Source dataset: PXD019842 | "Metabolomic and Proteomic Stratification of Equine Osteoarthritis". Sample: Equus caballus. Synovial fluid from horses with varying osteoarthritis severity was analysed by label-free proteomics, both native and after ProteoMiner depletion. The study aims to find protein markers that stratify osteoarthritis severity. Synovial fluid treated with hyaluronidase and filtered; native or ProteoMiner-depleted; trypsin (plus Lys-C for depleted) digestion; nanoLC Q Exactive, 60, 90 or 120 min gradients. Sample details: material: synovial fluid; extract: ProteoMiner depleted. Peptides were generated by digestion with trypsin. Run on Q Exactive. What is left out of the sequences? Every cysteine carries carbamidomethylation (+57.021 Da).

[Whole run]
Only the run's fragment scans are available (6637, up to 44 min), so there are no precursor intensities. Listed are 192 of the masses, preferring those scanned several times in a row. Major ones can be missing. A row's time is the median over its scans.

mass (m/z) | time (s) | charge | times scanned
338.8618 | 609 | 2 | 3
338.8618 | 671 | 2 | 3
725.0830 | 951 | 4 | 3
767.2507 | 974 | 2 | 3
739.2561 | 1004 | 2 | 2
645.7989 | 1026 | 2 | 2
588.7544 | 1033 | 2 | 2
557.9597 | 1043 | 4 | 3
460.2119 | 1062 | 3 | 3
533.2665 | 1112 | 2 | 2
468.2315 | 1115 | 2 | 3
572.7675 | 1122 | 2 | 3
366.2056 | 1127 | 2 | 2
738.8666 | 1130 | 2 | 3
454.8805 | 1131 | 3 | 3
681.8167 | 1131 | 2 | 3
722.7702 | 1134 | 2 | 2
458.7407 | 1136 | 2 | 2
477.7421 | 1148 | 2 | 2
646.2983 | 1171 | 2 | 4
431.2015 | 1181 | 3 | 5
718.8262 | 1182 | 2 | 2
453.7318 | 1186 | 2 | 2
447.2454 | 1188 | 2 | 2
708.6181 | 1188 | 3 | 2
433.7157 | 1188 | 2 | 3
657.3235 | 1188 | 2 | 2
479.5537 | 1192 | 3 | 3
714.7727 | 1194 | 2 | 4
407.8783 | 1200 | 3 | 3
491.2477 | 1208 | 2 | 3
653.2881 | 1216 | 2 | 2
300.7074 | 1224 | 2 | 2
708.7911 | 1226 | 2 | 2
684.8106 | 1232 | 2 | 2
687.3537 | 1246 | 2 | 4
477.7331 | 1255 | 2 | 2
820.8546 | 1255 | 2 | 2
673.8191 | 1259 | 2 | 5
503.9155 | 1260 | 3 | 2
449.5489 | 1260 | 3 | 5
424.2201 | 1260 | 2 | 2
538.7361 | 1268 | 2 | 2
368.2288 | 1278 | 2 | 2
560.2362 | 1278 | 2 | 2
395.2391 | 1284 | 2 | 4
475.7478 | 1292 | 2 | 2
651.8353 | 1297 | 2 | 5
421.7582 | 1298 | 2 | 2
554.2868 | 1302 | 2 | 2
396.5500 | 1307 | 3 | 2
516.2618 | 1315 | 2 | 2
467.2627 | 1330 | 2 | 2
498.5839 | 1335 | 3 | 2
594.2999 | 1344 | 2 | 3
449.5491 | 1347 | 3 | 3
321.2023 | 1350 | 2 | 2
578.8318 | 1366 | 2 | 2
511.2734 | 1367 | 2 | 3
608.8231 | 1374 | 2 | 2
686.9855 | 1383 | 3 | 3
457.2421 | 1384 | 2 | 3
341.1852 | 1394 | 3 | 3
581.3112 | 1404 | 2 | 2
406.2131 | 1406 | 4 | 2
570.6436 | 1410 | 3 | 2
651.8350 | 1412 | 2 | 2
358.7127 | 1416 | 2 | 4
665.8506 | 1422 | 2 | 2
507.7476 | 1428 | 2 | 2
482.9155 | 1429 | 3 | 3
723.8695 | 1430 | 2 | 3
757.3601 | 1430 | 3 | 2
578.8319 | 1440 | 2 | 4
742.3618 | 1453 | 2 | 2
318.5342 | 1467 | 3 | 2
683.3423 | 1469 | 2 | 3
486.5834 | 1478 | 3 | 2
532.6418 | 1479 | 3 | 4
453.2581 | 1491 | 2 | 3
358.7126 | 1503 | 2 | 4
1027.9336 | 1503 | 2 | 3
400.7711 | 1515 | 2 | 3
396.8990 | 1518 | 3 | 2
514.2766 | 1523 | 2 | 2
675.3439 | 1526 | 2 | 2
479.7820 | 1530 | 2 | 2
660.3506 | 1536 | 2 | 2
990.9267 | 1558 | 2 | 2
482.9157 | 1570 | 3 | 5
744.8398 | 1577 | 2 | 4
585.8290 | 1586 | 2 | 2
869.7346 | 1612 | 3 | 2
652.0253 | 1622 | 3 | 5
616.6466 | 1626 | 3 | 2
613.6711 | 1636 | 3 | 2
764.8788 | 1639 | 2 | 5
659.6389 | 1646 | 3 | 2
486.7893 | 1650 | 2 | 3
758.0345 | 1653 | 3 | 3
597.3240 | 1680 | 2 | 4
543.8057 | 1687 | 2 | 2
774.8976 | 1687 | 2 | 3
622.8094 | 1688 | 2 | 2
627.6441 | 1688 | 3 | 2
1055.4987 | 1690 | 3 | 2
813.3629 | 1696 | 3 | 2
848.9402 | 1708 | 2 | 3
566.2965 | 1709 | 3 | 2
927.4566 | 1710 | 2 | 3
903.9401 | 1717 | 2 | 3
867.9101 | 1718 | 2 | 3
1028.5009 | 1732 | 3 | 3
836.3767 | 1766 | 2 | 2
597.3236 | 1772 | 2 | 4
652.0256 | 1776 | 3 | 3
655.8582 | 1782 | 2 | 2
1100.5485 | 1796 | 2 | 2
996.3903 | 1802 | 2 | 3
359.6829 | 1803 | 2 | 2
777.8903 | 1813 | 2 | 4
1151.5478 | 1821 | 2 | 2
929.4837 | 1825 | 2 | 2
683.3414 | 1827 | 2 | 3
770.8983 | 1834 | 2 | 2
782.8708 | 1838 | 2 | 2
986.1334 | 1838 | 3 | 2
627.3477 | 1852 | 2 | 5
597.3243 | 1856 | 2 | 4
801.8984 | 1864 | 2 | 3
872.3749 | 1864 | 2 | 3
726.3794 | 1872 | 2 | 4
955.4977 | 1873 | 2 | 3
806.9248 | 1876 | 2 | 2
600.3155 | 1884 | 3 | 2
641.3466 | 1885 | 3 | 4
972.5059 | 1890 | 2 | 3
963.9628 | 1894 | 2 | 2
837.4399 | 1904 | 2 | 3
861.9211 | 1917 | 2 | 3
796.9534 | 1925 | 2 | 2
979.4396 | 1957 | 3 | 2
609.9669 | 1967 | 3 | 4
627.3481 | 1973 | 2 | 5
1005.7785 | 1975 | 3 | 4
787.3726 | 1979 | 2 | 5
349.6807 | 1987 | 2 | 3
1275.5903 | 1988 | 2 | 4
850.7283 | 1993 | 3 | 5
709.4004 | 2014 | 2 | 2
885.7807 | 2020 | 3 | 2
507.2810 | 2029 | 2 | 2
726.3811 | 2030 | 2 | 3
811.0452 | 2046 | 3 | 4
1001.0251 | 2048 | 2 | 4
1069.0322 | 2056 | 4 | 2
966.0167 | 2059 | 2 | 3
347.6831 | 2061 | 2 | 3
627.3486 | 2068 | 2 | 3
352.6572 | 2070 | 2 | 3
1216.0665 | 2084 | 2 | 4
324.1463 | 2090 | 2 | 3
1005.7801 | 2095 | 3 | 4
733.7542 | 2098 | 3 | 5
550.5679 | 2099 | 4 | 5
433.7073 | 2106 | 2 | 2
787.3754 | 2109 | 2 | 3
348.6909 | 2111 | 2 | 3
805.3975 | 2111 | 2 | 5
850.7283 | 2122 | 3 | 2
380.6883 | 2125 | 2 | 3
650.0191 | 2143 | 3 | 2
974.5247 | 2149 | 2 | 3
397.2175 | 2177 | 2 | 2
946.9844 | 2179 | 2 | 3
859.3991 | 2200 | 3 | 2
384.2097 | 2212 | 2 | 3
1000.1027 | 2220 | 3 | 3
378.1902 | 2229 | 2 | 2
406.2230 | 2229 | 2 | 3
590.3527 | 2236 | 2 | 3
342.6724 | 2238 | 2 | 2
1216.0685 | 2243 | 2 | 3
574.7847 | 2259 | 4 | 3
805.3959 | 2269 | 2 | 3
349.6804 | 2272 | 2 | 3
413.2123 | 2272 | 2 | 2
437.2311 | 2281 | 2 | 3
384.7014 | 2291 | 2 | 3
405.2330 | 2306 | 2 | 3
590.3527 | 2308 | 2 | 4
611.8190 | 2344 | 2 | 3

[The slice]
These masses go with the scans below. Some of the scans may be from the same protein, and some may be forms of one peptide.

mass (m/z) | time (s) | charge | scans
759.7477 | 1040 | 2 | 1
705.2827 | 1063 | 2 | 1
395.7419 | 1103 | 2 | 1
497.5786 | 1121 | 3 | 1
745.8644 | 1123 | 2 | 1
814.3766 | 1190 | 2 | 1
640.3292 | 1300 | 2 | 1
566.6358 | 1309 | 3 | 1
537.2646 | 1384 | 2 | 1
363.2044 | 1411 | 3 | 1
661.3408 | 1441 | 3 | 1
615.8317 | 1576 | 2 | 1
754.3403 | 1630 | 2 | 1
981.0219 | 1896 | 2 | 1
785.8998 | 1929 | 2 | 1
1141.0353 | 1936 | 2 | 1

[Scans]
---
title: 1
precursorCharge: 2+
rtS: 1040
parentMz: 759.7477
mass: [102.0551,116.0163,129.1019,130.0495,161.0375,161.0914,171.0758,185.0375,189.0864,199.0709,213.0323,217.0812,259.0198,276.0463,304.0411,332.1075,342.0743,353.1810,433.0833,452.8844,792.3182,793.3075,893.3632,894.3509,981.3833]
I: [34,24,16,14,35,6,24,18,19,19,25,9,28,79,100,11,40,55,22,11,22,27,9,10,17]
Peak labels: nothing assigned
Assignment: unidentified

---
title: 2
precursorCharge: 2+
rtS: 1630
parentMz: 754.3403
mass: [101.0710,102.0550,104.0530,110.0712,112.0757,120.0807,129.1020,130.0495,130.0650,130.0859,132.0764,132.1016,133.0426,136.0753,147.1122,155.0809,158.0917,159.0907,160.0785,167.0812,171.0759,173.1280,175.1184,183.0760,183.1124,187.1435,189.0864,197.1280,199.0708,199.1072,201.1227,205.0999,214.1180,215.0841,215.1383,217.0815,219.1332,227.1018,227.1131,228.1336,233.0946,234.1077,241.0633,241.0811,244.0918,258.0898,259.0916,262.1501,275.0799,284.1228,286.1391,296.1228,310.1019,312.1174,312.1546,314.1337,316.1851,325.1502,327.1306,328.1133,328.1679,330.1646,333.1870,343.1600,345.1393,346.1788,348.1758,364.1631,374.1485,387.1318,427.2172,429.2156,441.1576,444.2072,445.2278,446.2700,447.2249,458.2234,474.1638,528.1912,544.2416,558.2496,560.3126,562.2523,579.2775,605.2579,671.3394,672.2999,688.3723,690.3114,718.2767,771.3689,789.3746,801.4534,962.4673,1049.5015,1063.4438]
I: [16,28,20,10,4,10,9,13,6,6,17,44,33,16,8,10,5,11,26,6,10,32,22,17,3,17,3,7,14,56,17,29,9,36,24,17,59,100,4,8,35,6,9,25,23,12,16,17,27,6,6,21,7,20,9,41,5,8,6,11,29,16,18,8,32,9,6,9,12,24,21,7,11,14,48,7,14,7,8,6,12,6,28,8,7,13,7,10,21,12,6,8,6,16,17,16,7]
Peak labels:
m/z 132.1016: y1
m/z 219.1332: y2
m/z 348.1758: y3
m/z 445.2278: y4
m/z 605.2579: y5
m/z 233.0946: b2
m/z 346.1788: b3
m/z 447.2249: b4
m/z 562.2523: b5
m/z 690.3114: b6
m/z 789.3746: b7
m/z 1063.4438: b9
m/z 201.1227: y2-18
m/z 330.1646: y3-18
m/z 427.2172: y4-18
m/z 215.0841: b2-18
m/z 328.1679: b3-18
m/z 429.2156: b4-18
m/z 544.2416: b5-18
m/z 672.2999: b6-18
m/z 771.3689: b7-18
m/z 205.0999: a2
m/z 296.1228: internal-PES-18
m/z 314.1337: internal-PES
m/z 316.1851: internal-TIT
m/z 327.1306: internal-TDQ-18
m/z 343.1600: internal-DQV
m/z 345.1393: internal-TDQ
m/z 374.1485: internal-VNC
m/z 387.1318: internal-CPE
m/z 444.2072: internal-TDQV
m/z 458.2234: internal-ITDQ
m/z 474.1638: internal-CPES
m/z 101.0710: Imm-Q
m/z 102.0550: Imm-E
m/z 104.0530: Imm-M
m/z 133.0426: Imm-C(cam)
Assignment: MTITDQVNCPESL, probability 99%

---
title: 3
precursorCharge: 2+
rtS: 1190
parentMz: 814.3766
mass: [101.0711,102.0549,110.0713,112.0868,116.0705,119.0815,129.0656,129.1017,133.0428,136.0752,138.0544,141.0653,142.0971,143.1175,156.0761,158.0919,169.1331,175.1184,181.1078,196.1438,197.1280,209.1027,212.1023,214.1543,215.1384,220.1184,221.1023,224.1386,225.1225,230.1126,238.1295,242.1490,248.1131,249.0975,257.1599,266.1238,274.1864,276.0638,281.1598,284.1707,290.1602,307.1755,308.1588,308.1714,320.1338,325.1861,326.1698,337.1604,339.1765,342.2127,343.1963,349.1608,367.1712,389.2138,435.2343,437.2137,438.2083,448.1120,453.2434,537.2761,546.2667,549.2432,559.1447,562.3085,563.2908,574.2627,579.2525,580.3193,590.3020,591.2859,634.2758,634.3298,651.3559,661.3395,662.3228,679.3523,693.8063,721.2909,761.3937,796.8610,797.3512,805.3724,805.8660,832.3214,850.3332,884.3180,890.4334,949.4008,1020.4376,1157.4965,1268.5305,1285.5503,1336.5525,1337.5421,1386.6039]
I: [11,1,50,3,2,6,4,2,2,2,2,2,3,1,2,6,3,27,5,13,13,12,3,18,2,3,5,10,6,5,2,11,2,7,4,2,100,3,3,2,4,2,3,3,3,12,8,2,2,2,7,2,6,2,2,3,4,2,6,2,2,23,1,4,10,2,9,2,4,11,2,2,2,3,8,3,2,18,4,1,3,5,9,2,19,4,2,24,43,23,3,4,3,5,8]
Peak labels:
m/z 175.1184: y1
m/z 274.1864: y2
m/z 389.2138: y3
m/z 549.2432: y4
m/z 721.2909: y6
m/z 850.3332: y7
m/z 949.4008: y8
m/z 1020.4376: y9
m/z 1157.4965: y10
m/z 579.2525: y10^2
m/z 1285.5503: y11
m/z 1386.6039: y12
m/z 693.8063: y12^2
m/z 242.1490: b2
m/z 343.1963: b3
m/z 679.3523: b6
m/z 158.0919: y1-17
m/z 257.1599: y2-17
m/z 832.3214: y7-18
m/z 1268.5305: y11-17
m/z 634.2758: y11-18^2
m/z 224.1386: b2-18
m/z 225.1225: b2-17
m/z 325.1861: b3-18
m/z 326.1698: b3-17
m/z 453.2434: b4-18
m/z 590.3020: b5-18
m/z 591.2859: b5-17
m/z 661.3395: b6-18
m/z 662.3228: b6-17
m/z 761.3937: b7-17
m/z 890.4334: b8-17
m/z 1336.5525: b12-18
m/z 1337.5421: b12-17
m/z 101.0711: a1
m/z 214.1543: a2
m/z 651.3559: a6
m/z 805.3724: p-18^2
m/z 805.8660: p-17^2
m/z 181.1078: internal-HA-28
m/z 197.1280: internal-LT-18
m/z 209.1027: internal-HA
m/z 212.1023: internal-TQ-18
m/z 215.1384: internal-LT
m/z 230.1126: internal-TQ
m/z 238.1295: internal-QH-28
m/z 266.1238: internal-QH
m/z 276.0638: internal-DC
m/z 308.1714: internal-HAV
m/z 337.1604: internal-QHA
m/z 349.1608: internal-TQH-18
m/z 367.1712: internal-TQH
m/z 437.2137: internal-HAVE
m/z 438.2083: internal-TQHA
m/z 448.1120: internal-GDCD
m/z 102.0549: Imm-E
m/z 110.0713: Imm-H
m/z 112.0868: Imm-R-17
m/z 133.0428: Imm-C(cam)
Assignment: QLTQHAVEGDCDVR, probability 99%

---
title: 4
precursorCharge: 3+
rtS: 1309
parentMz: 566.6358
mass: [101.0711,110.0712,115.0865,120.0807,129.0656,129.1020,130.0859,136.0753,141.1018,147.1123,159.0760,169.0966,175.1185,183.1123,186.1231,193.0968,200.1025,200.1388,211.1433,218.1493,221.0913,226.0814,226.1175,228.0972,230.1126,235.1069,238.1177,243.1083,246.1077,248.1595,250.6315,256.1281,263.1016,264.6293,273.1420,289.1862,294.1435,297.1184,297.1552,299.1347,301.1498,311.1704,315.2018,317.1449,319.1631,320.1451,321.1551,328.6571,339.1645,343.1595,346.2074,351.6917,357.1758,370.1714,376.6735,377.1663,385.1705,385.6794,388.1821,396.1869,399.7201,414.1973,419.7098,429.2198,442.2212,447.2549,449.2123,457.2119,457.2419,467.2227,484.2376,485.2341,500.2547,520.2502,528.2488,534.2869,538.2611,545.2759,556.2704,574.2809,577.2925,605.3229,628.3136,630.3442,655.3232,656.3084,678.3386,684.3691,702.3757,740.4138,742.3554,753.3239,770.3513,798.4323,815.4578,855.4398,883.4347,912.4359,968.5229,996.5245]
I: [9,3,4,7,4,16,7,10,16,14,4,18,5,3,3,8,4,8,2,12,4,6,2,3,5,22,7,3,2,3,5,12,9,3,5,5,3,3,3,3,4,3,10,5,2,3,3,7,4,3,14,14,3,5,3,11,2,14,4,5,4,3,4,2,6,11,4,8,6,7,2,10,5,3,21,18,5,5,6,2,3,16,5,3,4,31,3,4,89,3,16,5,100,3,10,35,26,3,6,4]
Peak labels:
m/z 147.1123: y1
m/z 218.1493: y2
m/z 289.1862: y3
m/z 346.2074: y4
m/z 447.2549: y5
m/z 534.2869: y6
m/z 605.3229: y7
m/z 702.3757: y8
m/z 351.6917: y8^2
m/z 815.4578: y9
m/z 457.2119: b5
m/z 528.2488: b6
m/z 264.6293: b6^2
m/z 656.3084: b7
m/z 328.6571: b7^2
m/z 770.3513: b8
m/z 385.6794: b8^2
m/z 883.4347: b9
m/z 442.2212: b9^2
m/z 996.5245: b10
m/z 129.1020: y1-18
m/z 130.0859: y1-17
m/z 200.1388: y2-18
m/z 684.3691: y8-18
m/z 798.4323: y9-17
m/z 399.7201: y9-17^2
m/z 320.1451: b7-17^2
m/z 753.3239: b8-17
m/z 376.6735: b8-18^2
m/z 377.1663: b8-17^2
m/z 429.2198: a5
m/z 500.2547: a6
m/z 628.3136: a7
m/z 742.3554: a8
m/z 855.4398: a9
m/z 968.5229: a10
m/z 129.0656: internal-GA
m/z 141.1018: internal-PA-28
m/z 159.0760: internal-AS
m/z 169.0966: internal-PA
m/z 200.1025: internal-AQ
m/z 211.1433: internal-IP
m/z 228.0972: internal-STG-18
m/z 230.1126: internal-TGA
m/z 238.1177: internal-PAS-18
m/z 243.1083: internal-QN
m/z 246.1077: internal-STG
m/z 256.1281: internal-PAS
m/z 301.1498: internal-TGAA
m/z 317.1449: internal-ASTG
m/z 357.1758: internal-PAST
m/z 414.1973: internal-PASTG
m/z 485.2341: internal-PASTGA
m/z 101.0711: Imm-Q
Assignment: DGRGAAQNIIPASTGAAK, probability 99%

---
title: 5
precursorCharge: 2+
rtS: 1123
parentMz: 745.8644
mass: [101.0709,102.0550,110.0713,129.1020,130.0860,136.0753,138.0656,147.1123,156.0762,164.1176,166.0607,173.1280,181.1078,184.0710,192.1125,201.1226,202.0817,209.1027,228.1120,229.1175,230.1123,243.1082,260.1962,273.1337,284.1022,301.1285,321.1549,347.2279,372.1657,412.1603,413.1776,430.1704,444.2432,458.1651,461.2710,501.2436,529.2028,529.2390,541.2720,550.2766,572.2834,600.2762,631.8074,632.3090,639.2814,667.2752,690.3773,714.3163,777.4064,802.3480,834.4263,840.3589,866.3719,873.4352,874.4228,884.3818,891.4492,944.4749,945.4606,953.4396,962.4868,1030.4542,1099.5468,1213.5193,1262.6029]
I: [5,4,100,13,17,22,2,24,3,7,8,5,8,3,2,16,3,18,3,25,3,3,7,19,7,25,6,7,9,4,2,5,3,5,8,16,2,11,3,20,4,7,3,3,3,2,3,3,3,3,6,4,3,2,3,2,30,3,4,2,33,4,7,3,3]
Peak labels:
m/z 147.1123: y1
m/z 260.1962: y2
m/z 347.2279: y3
m/z 461.2710: y4
m/z 690.3773: y6
m/z 777.4064: y7
m/z 834.4263: y8
m/z 891.4492: y9
m/z 962.4868: y10
m/z 1099.5468: y11
m/z 550.2766: y11^2
m/z 1262.6029: y12
m/z 631.8074: y12^2
m/z 229.1175: b2
m/z 529.2390: b4
m/z 600.2762: b5
m/z 714.3163: b7
m/z 1030.4542: b10
m/z 129.1020: y1-18
m/z 130.0860: y1-17
m/z 444.2432: y4-17
m/z 873.4352: y9-18
m/z 874.4228: y9-17
m/z 944.4749: y10-18
m/z 945.4606: y10-17
m/z 541.2720: y11-18^2
m/z 639.2814: b6-18
m/z 884.3818: b9-18
m/z 1213.5193: b12-18
m/z 201.1226: a2
m/z 501.2436: a4
m/z 572.2834: a5
m/z 181.1078: internal-HA-28
m/z 184.0710: internal-NS-18
m/z 202.0817: internal-NS
m/z 209.1027: internal-HA
m/z 230.1123: internal-TQ
m/z 243.1082: internal-QN
m/z 273.1337: internal-YH-28
m/z 301.1285: internal-YH
m/z 372.1657: internal-YHA
m/z 412.1603: internal-EYH-18
m/z 430.1704: internal-EYH
m/z 101.0709: Imm-Q
m/z 102.0550: Imm-E
m/z 110.0713: Imm-H
m/z 136.0753: Imm-Y
m/z 632.3090: y12^2 13C
Assignment: VEYHAGGSTQNSIK, probability 99%

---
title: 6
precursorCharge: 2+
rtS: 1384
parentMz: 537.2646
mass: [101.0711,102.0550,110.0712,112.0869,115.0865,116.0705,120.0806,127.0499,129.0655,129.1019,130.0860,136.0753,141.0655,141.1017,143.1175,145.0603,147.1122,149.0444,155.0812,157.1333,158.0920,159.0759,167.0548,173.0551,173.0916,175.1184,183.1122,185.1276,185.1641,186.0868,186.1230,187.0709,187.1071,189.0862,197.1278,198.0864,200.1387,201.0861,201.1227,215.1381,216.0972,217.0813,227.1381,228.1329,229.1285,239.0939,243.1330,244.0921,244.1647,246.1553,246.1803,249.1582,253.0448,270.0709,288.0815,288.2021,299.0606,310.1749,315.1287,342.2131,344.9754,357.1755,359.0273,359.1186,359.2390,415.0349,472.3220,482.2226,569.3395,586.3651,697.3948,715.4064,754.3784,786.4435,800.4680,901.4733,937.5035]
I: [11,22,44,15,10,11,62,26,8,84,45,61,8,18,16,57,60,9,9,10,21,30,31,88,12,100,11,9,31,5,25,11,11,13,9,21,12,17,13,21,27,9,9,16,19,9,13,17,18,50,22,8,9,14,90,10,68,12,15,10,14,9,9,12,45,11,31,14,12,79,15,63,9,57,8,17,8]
Peak labels:
m/z 175.1184: y1
m/z 246.1553: y2
m/z 359.2390: y3
m/z 472.3220: y4
m/z 586.3651: y5
m/z 715.4064: y6
m/z 786.4435: y7
m/z 901.4733: y8
m/z 173.0551: b2
m/z 288.0815: b3
m/z 359.1186: b4
m/z 158.0920: y1-17
m/z 229.1285: y2-17
m/z 342.2131: y3-17
m/z 569.3395: y5-17
m/z 697.3948: y6-18
m/z 270.0709: b3-18
m/z 145.0603: a2
m/z 157.1333: internal-LA-28
m/z 159.0759: internal-DA-28
m/z 173.0916: internal-AE-28
m/z 185.1276: internal-LA
m/z 187.0709: internal-DA
m/z 200.1387: internal-NL-28
m/z 201.0861: internal-AE
m/z 216.0972: internal-EN-28
m/z 228.1329: internal-NL
m/z 244.0921: internal-EN
m/z 315.1287: internal-AEN
m/z 357.1755: internal-ENL
m/z 102.0550: Imm-E
m/z 112.0869: Imm-R-17
Assignment: DGDAENLLAR, probability 99%

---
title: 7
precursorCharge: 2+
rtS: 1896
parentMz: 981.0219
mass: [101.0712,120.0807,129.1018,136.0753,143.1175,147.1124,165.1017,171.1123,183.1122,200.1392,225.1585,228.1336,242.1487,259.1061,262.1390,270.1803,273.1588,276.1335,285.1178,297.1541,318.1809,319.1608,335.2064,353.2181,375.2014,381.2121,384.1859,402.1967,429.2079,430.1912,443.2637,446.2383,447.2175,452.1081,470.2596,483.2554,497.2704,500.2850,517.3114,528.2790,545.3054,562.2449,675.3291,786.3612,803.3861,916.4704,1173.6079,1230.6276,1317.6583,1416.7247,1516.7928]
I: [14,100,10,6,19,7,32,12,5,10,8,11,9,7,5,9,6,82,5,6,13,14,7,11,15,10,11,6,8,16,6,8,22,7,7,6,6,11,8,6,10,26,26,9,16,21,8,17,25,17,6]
Peak labels:
m/z 147.1124: y1
m/z 262.1390: y2
m/z 319.1608: y3
m/z 447.2175: y4
m/z 562.2449: y5
m/z 675.3291: y6
m/z 803.3861: y7
m/z 916.4704: y8
m/z 1173.6079: y11
m/z 1230.6276: y12
m/z 1317.6583: y13
m/z 1416.7247: y14
m/z 171.1123: b2
m/z 318.1809: b3
m/z 446.2383: b4
m/z 545.3054: b5
m/z 129.1018: y1-18
m/z 430.1912: y4-17
m/z 786.3612: y7-17
m/z 429.2079: b4-17
m/z 528.2790: b5-17
m/z 143.1175: a2
m/z 517.3114: a5
m/z 200.1392: internal-QV-28
m/z 228.1336: internal-QV
m/z 242.1487: internal-LQ
m/z 276.1335: internal-FQ
m/z 375.2014: internal-FQV
m/z 470.2596: internal-LQLD
m/z 101.0712: Imm-Q
m/z 120.0807: Imm-F
Assignment: GIFQVVSGGTVLQLDQGDK, probability 75%

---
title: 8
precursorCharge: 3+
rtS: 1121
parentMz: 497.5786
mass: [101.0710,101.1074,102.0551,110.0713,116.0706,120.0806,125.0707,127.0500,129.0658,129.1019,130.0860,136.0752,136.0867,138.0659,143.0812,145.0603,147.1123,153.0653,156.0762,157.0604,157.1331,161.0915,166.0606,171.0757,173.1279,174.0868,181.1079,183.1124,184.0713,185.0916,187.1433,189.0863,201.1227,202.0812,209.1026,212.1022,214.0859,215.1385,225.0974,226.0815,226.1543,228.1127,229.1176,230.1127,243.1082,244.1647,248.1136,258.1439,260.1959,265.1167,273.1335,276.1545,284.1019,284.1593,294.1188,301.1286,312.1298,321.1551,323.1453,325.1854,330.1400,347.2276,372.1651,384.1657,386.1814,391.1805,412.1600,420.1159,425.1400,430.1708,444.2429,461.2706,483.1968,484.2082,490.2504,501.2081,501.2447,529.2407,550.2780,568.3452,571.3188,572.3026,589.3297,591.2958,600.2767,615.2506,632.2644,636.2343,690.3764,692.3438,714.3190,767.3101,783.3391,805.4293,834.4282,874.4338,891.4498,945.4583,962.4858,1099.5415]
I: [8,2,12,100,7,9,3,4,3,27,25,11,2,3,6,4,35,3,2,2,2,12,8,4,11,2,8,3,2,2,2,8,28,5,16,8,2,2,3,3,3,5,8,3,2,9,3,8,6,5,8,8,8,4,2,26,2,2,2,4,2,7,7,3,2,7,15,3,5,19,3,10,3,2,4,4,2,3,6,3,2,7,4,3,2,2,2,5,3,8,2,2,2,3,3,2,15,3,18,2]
Same neutral mass as scan 5, in a different charge state and at about the same time. The peaks in common include scan 5's y3, y4, y6, y8, y9, y10, y11 and y11^2.
Peak labels:
m/z 147.1123: y1
m/z 260.1959: y2
m/z 347.2276: y3
m/z 461.2706: y4
m/z 589.3297: y5
m/z 690.3764: y6
m/z 834.4282: y8
m/z 891.4498: y9
m/z 962.4858: y10
m/z 1099.5415: y11
m/z 550.2780: y11^2
m/z 229.1176: b2
m/z 529.2407: b4
m/z 600.2767: b5
m/z 714.3190: b7
m/z 129.1019: y1-18
m/z 130.0860: y1-17
m/z 444.2429: y4-17
m/z 571.3188: y5-18
m/z 572.3026: y5-17
m/z 945.4583: y10-17
m/z 783.3391: b8-18
m/z 201.1227: a2
m/z 501.2447: a4
m/z 127.0500: internal-GS-18
m/z 129.0658: internal-AG
m/z 145.0603: internal-GS
m/z 161.0915: internal-ST-28
m/z 171.0757: internal-ST-18
m/z 174.0868: internal-NS-28
m/z 181.1079: internal-HA-28
m/z 184.0713: internal-NS-18
m/z 189.0863: internal-ST
m/z 202.0812: internal-NS
m/z 209.1026: internal-HA
m/z 212.1022: internal-TQ-18
m/z 230.1127: internal-TQ
m/z 243.1082: internal-QN
m/z 273.1335: internal-YH-28
m/z 301.1286: internal-YH
m/z 312.1298: internal-QNS-18
m/z 323.1453: internal-HAGG
m/z 330.1400: internal-QNS
m/z 372.1651: internal-YHA
m/z 412.1600: internal-EYH-18
m/z 430.1708: internal-EYH
m/z 501.2081: internal-EYHA
m/z 101.0710: Imm-Q
m/z 101.1074: Imm-K
m/z 102.0551: Imm-E
m/z 110.0713: Imm-H
m/z 136.0752: Imm-Y
Assignment: VEYHAGGSTQNSIK, probability 99%

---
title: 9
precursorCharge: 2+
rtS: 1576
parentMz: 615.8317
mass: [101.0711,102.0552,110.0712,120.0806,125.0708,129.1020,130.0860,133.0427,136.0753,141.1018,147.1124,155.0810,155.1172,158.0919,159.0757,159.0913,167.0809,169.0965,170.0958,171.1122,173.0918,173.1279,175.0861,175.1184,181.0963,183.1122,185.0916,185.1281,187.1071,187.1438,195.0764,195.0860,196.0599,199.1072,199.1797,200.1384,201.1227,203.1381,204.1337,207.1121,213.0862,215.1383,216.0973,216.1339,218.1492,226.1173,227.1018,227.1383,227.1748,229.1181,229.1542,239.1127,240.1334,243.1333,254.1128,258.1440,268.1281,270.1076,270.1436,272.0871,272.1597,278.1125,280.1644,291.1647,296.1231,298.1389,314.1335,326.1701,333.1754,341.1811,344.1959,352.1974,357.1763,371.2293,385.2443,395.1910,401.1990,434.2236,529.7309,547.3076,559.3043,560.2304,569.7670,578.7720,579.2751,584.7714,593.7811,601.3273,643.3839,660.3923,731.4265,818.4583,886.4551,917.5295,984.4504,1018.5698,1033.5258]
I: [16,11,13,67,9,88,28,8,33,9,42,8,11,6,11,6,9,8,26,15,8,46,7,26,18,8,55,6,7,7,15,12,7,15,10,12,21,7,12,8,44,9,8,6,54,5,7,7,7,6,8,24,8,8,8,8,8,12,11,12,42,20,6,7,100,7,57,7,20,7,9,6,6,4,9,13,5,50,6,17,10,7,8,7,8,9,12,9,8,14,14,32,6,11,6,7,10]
Peak labels:
m/z 147.1124: y1
m/z 218.1492: y2
m/z 333.1754: y3
m/z 434.2236: y4
m/z 547.3076: y5
m/z 660.3923: y6
m/z 731.4265: y7
m/z 818.4583: y8
m/z 917.5295: y9
m/z 1018.5698: y10
m/z 213.0862: b2
m/z 314.1335: b3
m/z 129.1020: y1-18
m/z 130.0860: y1-17
m/z 200.1384: y2-18
m/z 201.1227: y2-17
m/z 195.0764: b2-18
m/z 296.1231: b3-18
m/z 395.1910: b4-18
m/z 185.0916: a2
m/z 240.1334: internal-VSA-18
m/z 258.1440: internal-VSA
m/z 272.1597: internal-SAL
m/z 371.2293: internal-VSAL
m/z 385.2443: internal-SALI
m/z 401.1990: internal-ITDA
Assignment: DPTVSALITDAK, probability 99%

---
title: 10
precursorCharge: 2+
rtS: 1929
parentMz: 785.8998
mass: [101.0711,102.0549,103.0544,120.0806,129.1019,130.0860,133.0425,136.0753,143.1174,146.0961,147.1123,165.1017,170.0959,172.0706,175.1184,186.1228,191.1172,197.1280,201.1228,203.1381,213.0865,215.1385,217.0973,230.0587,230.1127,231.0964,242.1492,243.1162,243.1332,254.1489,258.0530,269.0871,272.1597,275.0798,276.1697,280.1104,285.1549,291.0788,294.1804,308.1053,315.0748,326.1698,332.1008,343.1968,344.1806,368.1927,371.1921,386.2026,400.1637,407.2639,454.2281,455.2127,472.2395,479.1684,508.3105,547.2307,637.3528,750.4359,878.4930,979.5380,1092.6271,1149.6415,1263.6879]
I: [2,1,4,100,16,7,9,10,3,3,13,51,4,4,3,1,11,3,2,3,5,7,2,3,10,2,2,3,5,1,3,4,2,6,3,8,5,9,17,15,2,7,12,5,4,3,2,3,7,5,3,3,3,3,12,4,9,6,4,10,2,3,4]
Peak labels:
m/z 147.1123: y1
m/z 294.1804: y2
m/z 407.2639: y3
m/z 508.3105: y4
m/z 637.3528: y5
m/z 750.4359: y6
m/z 878.4930: y7
m/z 979.5380: y8
m/z 1092.6271: y9
m/z 1149.6415: y10
m/z 1263.6879: y11
m/z 308.1053: b2
m/z 479.1684: b4
m/z 129.1019: y1-18
m/z 130.0860: y1-17
m/z 276.1697: y2-18
m/z 280.1104: a2
m/z 172.0706: internal-NG
m/z 197.1280: internal-LT-18
m/z 213.0865: internal-ET-18
m/z 215.1385: internal-LT
m/z 230.1127: internal-TQ
m/z 231.0964: internal-ET
m/z 242.1492: internal-QI
m/z 243.1332: internal-IE
m/z 254.1489: internal-GLT-18
m/z 272.1597: internal-GLT
m/z 275.0798: internal-CN
m/z 285.1549: internal-NGL
m/z 326.1698: internal-IET-18
m/z 332.1008: internal-CNG
m/z 343.1968: internal-LTQ
m/z 344.1806: internal-IET
m/z 371.1921: internal-QIE
m/z 386.2026: internal-NGLT
m/z 472.2395: internal-TQIE
m/z 101.0711: Imm-Q
m/z 102.0549: Imm-E
m/z 120.0806: Imm-F
m/z 133.0425: Imm-C(cam)
Assignment: FCNGLTQIETLFK, probability 99%

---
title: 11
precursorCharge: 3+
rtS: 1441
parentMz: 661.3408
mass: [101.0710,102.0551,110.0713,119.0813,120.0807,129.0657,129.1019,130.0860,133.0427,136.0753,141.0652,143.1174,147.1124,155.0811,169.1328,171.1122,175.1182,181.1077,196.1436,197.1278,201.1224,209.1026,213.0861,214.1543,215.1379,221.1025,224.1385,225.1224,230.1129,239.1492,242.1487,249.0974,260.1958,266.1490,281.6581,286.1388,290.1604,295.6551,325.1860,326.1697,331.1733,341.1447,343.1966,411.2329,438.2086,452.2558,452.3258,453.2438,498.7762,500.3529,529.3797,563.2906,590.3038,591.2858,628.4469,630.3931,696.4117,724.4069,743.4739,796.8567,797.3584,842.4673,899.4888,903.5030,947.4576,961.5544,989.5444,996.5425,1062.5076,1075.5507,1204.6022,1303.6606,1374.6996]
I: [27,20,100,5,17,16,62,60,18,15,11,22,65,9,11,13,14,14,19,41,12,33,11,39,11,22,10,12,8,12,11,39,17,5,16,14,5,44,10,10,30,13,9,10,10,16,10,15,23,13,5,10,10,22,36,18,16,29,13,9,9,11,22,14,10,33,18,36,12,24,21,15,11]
Compared with scan 3, the neutral mass is about 354.26 Da heavier. Recurring here: that scan's b2 and b3. Moved by the same mass: that scan's y1 to 529.3797 (y4 here), y2 to 628.4469 (y5 here), y3 to 743.4739 (y6 here), y4 to 903.5030 (y7 here), y6 to 1075.5507 (y9 here).
Peak labels:
m/z 147.1124: y1
m/z 260.1958: y2
m/z 529.3797: y4
m/z 628.4469: y5
m/z 743.4739: y6
m/z 903.5030: y7
m/z 452.2558: y7^2
m/z 1075.5507: y9
m/z 1204.6022: y10
m/z 1303.6606: y11
m/z 1374.6996: y12
m/z 242.1487: b2
m/z 343.1966: b3
m/z 129.1019: y1-18
m/z 130.0860: y1-17
m/z 224.1385: b2-18
m/z 225.1224: b2-17
m/z 325.1860: b3-18
m/z 326.1697: b3-17
m/z 453.2438: b4-18
m/z 590.3038: b5-18
m/z 591.2858: b5-17
m/z 295.6551: b5-18^2
m/z 331.1733: b6-18^2
m/z 947.4576: b9-17
m/z 796.8567: b14-17^2
m/z 101.0710: a1
m/z 214.1543: a2
m/z 143.1174: internal-AV-28
m/z 171.1122: internal-AV
m/z 181.1077: internal-HA-28
m/z 197.1278: internal-LT-18
m/z 209.1026: internal-HA
m/z 215.1379: internal-LT
m/z 230.1129: internal-TQ
m/z 286.1388: internal-VEG
m/z 438.2086: internal-TQHA
m/z 102.0551: Imm-E
m/z 110.0713: Imm-H
m/z 133.0427: Imm-C(cam)
m/z 797.3584: b14-17^2 13C
Assignment: QLTQHAVEGDCDVRLLK, probability 99%

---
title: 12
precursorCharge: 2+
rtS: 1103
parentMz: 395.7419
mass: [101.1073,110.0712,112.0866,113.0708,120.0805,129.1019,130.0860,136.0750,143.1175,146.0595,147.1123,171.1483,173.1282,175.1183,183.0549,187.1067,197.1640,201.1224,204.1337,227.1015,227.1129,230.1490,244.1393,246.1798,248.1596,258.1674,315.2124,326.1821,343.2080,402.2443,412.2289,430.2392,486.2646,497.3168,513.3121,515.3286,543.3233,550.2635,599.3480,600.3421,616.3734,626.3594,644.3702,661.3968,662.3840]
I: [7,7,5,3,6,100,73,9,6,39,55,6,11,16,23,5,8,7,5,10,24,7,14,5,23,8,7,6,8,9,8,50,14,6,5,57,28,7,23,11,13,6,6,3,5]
Peak labels:
m/z 147.1123: y1
m/z 248.1596: y2
m/z 662.3840: y6
m/z 543.3233: b5
m/z 644.3702: b6
m/z 129.1019: y1-18
m/z 130.0860: y1-17
m/z 230.1490: y2-18
m/z 626.3594: b6-18
m/z 101.1073: a1
m/z 515.3286: a5
m/z 616.3734: a6
Assignment: KQGTKTK, probability 30%

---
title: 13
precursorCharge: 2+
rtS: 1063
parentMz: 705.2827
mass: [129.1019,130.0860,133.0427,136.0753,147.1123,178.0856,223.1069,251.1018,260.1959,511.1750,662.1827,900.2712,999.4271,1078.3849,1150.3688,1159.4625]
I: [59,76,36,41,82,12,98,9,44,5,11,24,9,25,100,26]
Peak labels:
m/z 147.1123: y1
m/z 260.1959: y2
m/z 999.4271: y9
m/z 1159.4625: y10
m/z 251.1018: b2
m/z 662.1827: b5
m/z 1150.3688: b10
m/z 129.1019: y1-18
m/z 130.0860: y1-17
m/z 223.1069: a2
m/z 133.0427: Imm-C(cam)
m/z 136.0753: Imm-Y
Assignment: SYCNDQSTGDIK plus a sodium ion in place of a proton (+21.982 Da), site not determined, probability 40%

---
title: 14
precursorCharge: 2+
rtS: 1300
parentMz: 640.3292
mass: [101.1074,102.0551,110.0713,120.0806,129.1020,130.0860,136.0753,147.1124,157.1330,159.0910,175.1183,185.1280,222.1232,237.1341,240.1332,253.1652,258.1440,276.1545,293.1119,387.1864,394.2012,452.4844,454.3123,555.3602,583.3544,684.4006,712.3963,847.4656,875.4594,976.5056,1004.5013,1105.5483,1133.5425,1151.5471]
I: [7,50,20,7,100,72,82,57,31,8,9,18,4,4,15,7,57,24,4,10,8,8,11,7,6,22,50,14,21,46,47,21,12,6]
Peak labels:
m/z 147.1124: y1
m/z 276.1545: y2
m/z 185.1280: b2
m/z 454.3123: b4
m/z 583.3544: b5
m/z 712.3963: b6
m/z 875.4594: b7
m/z 1004.5013: b8
m/z 1133.5425: b9
m/z 129.1020: y1-18
m/z 130.0860: y1-17
m/z 258.1440: y2-18
m/z 387.1864: y3-18
m/z 157.1330: a2
m/z 555.3602: a5
m/z 684.4006: a6
m/z 847.4656: a7
m/z 976.5056: a8
m/z 1105.5483: a9
m/z 293.1119: internal-EY
m/z 101.1074: Imm-K
m/z 102.0551: Imm-E
m/z 136.0753: Imm-Y
Assignment: ALIREEYEEK, probability 99%

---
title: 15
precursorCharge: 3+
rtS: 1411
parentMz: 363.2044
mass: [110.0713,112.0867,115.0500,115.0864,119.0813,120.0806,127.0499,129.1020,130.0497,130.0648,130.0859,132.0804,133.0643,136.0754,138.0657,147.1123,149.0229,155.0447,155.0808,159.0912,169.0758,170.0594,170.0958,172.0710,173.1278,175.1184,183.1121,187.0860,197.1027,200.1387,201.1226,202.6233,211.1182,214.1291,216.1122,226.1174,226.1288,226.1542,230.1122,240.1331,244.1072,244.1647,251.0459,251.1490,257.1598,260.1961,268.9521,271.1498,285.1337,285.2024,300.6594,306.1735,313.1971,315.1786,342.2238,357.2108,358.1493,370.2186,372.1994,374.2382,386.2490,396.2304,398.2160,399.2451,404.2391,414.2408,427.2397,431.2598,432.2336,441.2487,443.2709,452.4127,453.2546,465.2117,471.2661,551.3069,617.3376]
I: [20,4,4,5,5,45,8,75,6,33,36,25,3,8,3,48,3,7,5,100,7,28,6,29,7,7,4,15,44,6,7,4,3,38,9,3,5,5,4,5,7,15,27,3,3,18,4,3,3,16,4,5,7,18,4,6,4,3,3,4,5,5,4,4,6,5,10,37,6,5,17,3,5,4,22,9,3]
Peak labels:
m/z 147.1123: y1
m/z 260.1961: y2
m/z 374.2382: y3
m/z 431.2598: y4
m/z 617.3376: y5
m/z 214.1291: b2
m/z 313.1971: b3
m/z 414.2408: b4
m/z 471.2661: b5
m/z 129.1020: y1-18
m/z 130.0859: y1-17
m/z 357.2108: y3-17
m/z 300.6594: y5-17^2
m/z 197.1027: b2-17
m/z 396.2304: b4-18
m/z 453.2546: b5-18
m/z 285.2024: a3
m/z 386.2490: a4
m/z 443.2709: a5
m/z 172.0710: internal-GN
m/z 173.1278: internal-VT-28
m/z 183.1121: internal-VT-18
m/z 201.1226: internal-VT
m/z 216.1122: internal-GW-28
m/z 244.1072: internal-GW
m/z 358.1493: internal-WGN
m/z 112.0867: Imm-R-17
m/z 159.0912: Imm-W
Assignment: GRVTGWGNLK, probability 99%

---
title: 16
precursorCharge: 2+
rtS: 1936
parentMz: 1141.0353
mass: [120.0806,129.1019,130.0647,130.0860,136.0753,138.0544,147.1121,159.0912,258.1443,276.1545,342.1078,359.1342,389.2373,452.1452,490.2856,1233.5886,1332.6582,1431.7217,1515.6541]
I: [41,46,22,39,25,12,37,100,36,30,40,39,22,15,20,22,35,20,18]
Peak labels:
m/z 147.1121: y1
m/z 276.1545: y2
m/z 389.2373: y3
m/z 490.2856: y4
m/z 1233.5886: y11
m/z 1332.6582: y12
m/z 1431.7217: y13
m/z 359.1342: b3
m/z 129.1019: y1-18
m/z 130.0860: y1-17
m/z 258.1443: y2-18
m/z 120.0806: Imm-F
m/z 136.0753: Imm-Y
m/z 159.0912: Imm-W
Assignment: WGDAGAEYVVESTGVFTTLEK with a sodium ion in place of a proton (+21.982 Da) (unlocalised), probability 40%

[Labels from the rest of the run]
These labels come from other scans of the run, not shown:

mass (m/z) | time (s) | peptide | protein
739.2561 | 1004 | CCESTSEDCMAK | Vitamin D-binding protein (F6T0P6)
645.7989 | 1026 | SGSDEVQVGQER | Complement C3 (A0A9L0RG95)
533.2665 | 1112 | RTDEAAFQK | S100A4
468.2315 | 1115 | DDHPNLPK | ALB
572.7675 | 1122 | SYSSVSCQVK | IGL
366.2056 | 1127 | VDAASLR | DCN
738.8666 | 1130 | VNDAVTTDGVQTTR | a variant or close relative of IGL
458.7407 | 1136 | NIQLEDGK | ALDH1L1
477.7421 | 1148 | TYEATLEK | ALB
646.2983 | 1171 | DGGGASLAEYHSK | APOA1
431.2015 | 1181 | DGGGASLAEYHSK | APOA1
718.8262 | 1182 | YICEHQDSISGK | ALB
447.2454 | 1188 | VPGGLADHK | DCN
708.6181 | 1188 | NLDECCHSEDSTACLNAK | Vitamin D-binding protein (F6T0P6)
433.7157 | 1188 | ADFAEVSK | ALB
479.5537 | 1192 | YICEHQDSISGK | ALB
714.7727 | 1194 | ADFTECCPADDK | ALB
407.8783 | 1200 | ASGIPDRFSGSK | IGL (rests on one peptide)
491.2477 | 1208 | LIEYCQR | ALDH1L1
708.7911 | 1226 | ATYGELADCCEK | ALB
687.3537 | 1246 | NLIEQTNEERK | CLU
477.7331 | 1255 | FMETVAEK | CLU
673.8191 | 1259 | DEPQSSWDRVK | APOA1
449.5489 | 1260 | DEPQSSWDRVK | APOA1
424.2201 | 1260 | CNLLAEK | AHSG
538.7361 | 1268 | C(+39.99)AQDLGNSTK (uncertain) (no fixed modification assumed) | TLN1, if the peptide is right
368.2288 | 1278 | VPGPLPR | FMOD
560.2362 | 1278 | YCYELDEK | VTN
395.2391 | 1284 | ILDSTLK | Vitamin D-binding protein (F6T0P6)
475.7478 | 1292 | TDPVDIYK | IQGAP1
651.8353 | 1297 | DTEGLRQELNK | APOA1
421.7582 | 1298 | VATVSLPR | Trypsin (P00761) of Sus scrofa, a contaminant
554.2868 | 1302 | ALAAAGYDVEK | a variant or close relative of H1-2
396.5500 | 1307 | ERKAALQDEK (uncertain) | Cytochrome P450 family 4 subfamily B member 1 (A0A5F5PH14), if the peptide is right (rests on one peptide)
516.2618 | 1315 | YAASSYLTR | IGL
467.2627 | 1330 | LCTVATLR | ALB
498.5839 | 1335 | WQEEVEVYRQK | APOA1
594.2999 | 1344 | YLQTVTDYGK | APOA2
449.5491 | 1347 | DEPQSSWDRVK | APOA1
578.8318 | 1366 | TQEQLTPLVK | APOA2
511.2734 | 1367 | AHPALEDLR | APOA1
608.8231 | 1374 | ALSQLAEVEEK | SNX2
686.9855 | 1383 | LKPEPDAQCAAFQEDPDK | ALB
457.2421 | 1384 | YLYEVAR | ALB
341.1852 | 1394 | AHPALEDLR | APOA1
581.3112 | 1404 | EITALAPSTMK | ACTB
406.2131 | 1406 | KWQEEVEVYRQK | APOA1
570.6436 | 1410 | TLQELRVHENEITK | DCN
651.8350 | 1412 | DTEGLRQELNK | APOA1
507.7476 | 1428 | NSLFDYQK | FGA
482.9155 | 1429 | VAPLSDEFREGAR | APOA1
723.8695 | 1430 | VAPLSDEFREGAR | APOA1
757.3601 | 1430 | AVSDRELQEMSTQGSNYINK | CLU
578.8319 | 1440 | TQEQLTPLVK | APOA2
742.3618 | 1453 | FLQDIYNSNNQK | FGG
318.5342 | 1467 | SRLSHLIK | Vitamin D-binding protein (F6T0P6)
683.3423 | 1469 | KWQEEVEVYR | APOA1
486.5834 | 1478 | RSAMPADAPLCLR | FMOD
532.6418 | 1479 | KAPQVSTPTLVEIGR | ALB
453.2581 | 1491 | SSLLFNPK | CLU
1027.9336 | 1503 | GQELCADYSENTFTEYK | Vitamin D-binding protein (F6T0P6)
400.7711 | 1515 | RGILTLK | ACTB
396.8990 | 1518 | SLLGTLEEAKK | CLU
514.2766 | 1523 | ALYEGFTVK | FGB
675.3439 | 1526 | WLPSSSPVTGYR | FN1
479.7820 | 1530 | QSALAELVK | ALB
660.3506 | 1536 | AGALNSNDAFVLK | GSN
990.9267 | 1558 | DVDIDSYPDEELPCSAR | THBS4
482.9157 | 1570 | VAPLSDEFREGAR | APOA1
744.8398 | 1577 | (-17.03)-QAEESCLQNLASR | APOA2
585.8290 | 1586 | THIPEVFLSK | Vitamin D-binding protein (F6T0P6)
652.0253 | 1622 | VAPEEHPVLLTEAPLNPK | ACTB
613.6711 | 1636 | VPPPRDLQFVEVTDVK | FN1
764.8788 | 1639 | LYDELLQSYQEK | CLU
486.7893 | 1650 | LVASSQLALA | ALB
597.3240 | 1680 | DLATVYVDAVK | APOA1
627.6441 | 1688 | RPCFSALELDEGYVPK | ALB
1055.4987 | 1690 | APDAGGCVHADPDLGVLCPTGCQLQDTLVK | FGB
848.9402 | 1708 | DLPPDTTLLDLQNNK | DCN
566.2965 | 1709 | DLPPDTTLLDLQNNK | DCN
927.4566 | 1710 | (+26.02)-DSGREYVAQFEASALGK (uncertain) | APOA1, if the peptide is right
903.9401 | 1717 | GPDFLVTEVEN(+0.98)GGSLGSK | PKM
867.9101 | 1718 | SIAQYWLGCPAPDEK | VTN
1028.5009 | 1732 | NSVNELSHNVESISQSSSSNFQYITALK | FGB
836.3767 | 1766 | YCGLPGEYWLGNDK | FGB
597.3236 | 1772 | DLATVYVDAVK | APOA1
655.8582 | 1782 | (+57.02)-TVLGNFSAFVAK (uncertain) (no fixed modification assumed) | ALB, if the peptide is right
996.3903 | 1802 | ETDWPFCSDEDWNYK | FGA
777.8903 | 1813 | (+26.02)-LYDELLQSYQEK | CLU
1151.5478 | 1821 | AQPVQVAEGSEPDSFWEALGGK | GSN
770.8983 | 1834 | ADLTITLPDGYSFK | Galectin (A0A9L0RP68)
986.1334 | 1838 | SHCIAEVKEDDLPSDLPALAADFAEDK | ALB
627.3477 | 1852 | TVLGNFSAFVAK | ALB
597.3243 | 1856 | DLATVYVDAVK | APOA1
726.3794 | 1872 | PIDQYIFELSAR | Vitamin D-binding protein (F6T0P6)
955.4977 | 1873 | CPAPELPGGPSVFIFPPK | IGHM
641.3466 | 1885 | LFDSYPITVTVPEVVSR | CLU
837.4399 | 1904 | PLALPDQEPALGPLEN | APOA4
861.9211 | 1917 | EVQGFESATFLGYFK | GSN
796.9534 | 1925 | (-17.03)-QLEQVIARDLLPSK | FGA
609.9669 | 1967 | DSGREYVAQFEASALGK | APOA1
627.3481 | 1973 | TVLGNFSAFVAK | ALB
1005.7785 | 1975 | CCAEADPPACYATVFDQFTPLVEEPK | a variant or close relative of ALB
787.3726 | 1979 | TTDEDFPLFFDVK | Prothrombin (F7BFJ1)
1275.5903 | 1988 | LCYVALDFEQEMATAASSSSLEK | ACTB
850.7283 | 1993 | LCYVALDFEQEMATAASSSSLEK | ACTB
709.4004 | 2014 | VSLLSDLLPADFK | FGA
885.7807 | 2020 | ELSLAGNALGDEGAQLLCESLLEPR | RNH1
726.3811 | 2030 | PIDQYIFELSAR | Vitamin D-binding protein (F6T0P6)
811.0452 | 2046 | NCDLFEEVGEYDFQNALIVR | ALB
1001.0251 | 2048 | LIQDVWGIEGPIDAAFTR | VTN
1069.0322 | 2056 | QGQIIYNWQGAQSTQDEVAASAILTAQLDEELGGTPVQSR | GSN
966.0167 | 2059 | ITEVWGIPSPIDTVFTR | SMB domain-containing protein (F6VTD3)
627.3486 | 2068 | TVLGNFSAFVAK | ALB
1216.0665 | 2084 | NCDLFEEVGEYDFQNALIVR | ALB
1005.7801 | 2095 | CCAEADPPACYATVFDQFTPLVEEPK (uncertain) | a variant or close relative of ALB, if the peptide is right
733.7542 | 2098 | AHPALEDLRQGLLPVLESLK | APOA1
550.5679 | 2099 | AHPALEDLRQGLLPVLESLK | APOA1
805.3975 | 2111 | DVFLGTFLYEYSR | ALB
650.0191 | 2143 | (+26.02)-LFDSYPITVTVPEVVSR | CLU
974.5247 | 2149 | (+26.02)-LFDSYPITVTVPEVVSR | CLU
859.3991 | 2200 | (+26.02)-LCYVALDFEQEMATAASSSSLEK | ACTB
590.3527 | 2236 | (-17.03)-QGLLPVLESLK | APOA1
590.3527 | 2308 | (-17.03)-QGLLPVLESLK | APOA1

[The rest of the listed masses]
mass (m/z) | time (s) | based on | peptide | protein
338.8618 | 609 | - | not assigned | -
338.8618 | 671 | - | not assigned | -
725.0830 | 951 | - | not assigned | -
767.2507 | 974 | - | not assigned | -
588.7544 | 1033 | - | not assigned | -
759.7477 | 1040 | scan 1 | not assigned | -
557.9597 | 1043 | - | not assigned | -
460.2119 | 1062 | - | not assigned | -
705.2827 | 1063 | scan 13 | SYCNDQSTGDIK, carrying a sodium ion in place of a proton (+21.982 Da) at an undetermined site (only a guess) | HPRT1, if the peptide is right
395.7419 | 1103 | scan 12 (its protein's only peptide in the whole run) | KQGTKTK (only a guess) | UNC13C, if the peptide is right (rests on one peptide)
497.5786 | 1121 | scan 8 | VEYHAGGSTQNSIK | Adenosine kinase (A0A9R1SKR4)
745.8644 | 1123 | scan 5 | VEYHAGGSTQNSIK | Adenosine kinase (A0A9R1SKR4)
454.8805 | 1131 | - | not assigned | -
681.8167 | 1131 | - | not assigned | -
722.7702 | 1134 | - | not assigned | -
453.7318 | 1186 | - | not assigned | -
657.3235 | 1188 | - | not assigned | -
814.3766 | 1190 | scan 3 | QLTQHAVEGDCDVR | AHSG
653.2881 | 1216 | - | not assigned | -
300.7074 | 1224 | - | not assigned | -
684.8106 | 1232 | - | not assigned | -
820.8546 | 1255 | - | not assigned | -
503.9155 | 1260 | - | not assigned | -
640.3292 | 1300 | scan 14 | ALIREEYEEK | AIG1-type G domain-containing protein (A0A3Q2L588)
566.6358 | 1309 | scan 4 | DGRGAAQNIIPASTGAAK | GAPDH
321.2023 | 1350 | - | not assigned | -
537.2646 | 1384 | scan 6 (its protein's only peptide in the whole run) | DGDAENLLAR | DKK3 (rests on one peptide)
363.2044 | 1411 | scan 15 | GRVTGWGNLK | Prothrombin (F7BFJ1)
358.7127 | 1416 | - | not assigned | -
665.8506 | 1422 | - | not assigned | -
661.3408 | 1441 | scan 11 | QLTQHAVEGDCDVRLLK | AHSG
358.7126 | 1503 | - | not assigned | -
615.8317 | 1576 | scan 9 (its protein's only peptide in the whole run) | DPTVSALITDAK | GSTO1 (rests on one peptide)
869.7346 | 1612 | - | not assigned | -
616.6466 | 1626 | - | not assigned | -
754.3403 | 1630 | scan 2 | MTITDQVNCPESL | APOD
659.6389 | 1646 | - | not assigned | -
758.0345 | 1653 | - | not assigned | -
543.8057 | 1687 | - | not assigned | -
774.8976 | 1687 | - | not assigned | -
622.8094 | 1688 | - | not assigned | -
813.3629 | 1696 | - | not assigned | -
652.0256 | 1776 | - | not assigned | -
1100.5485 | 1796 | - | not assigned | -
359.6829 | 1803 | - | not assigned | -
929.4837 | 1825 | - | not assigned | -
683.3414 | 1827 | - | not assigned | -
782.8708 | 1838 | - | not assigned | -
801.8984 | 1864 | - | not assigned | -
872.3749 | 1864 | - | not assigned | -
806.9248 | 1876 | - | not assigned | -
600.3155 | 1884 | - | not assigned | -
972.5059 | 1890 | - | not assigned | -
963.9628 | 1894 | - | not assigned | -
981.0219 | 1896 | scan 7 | GIFQVVSGGTVLQLDQGDK (uncertain) | -
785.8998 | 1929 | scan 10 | FCNGLTQIETLFK | CKB
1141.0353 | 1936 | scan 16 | WGDAGAEYVVESTGVFTTLEK with a sodium ion in place of a proton (+21.982 Da) (unlocalised) (only a guess) | GAPDH, if the peptide is right
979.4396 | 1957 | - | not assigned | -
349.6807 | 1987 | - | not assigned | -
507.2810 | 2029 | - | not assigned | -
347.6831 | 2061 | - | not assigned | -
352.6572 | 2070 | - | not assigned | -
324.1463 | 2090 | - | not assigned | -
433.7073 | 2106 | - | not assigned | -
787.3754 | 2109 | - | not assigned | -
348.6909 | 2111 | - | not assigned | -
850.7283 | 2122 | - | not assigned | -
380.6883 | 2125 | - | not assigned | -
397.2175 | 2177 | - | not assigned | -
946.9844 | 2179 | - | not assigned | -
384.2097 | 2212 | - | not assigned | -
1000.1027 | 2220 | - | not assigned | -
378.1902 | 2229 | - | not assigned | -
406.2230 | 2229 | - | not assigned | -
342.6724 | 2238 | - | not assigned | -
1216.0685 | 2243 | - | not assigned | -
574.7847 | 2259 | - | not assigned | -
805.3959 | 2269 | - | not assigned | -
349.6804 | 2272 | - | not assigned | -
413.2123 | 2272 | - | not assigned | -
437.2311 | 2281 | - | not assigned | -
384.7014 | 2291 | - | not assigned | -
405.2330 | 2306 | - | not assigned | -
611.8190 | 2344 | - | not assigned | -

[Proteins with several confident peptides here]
- Scans 3 and 11: 2 peptides of Alpha-2-HS-glycoprotein (AHSG, A0A5F5Q0V8). These scans cover residues 103-119 of its 363 residues.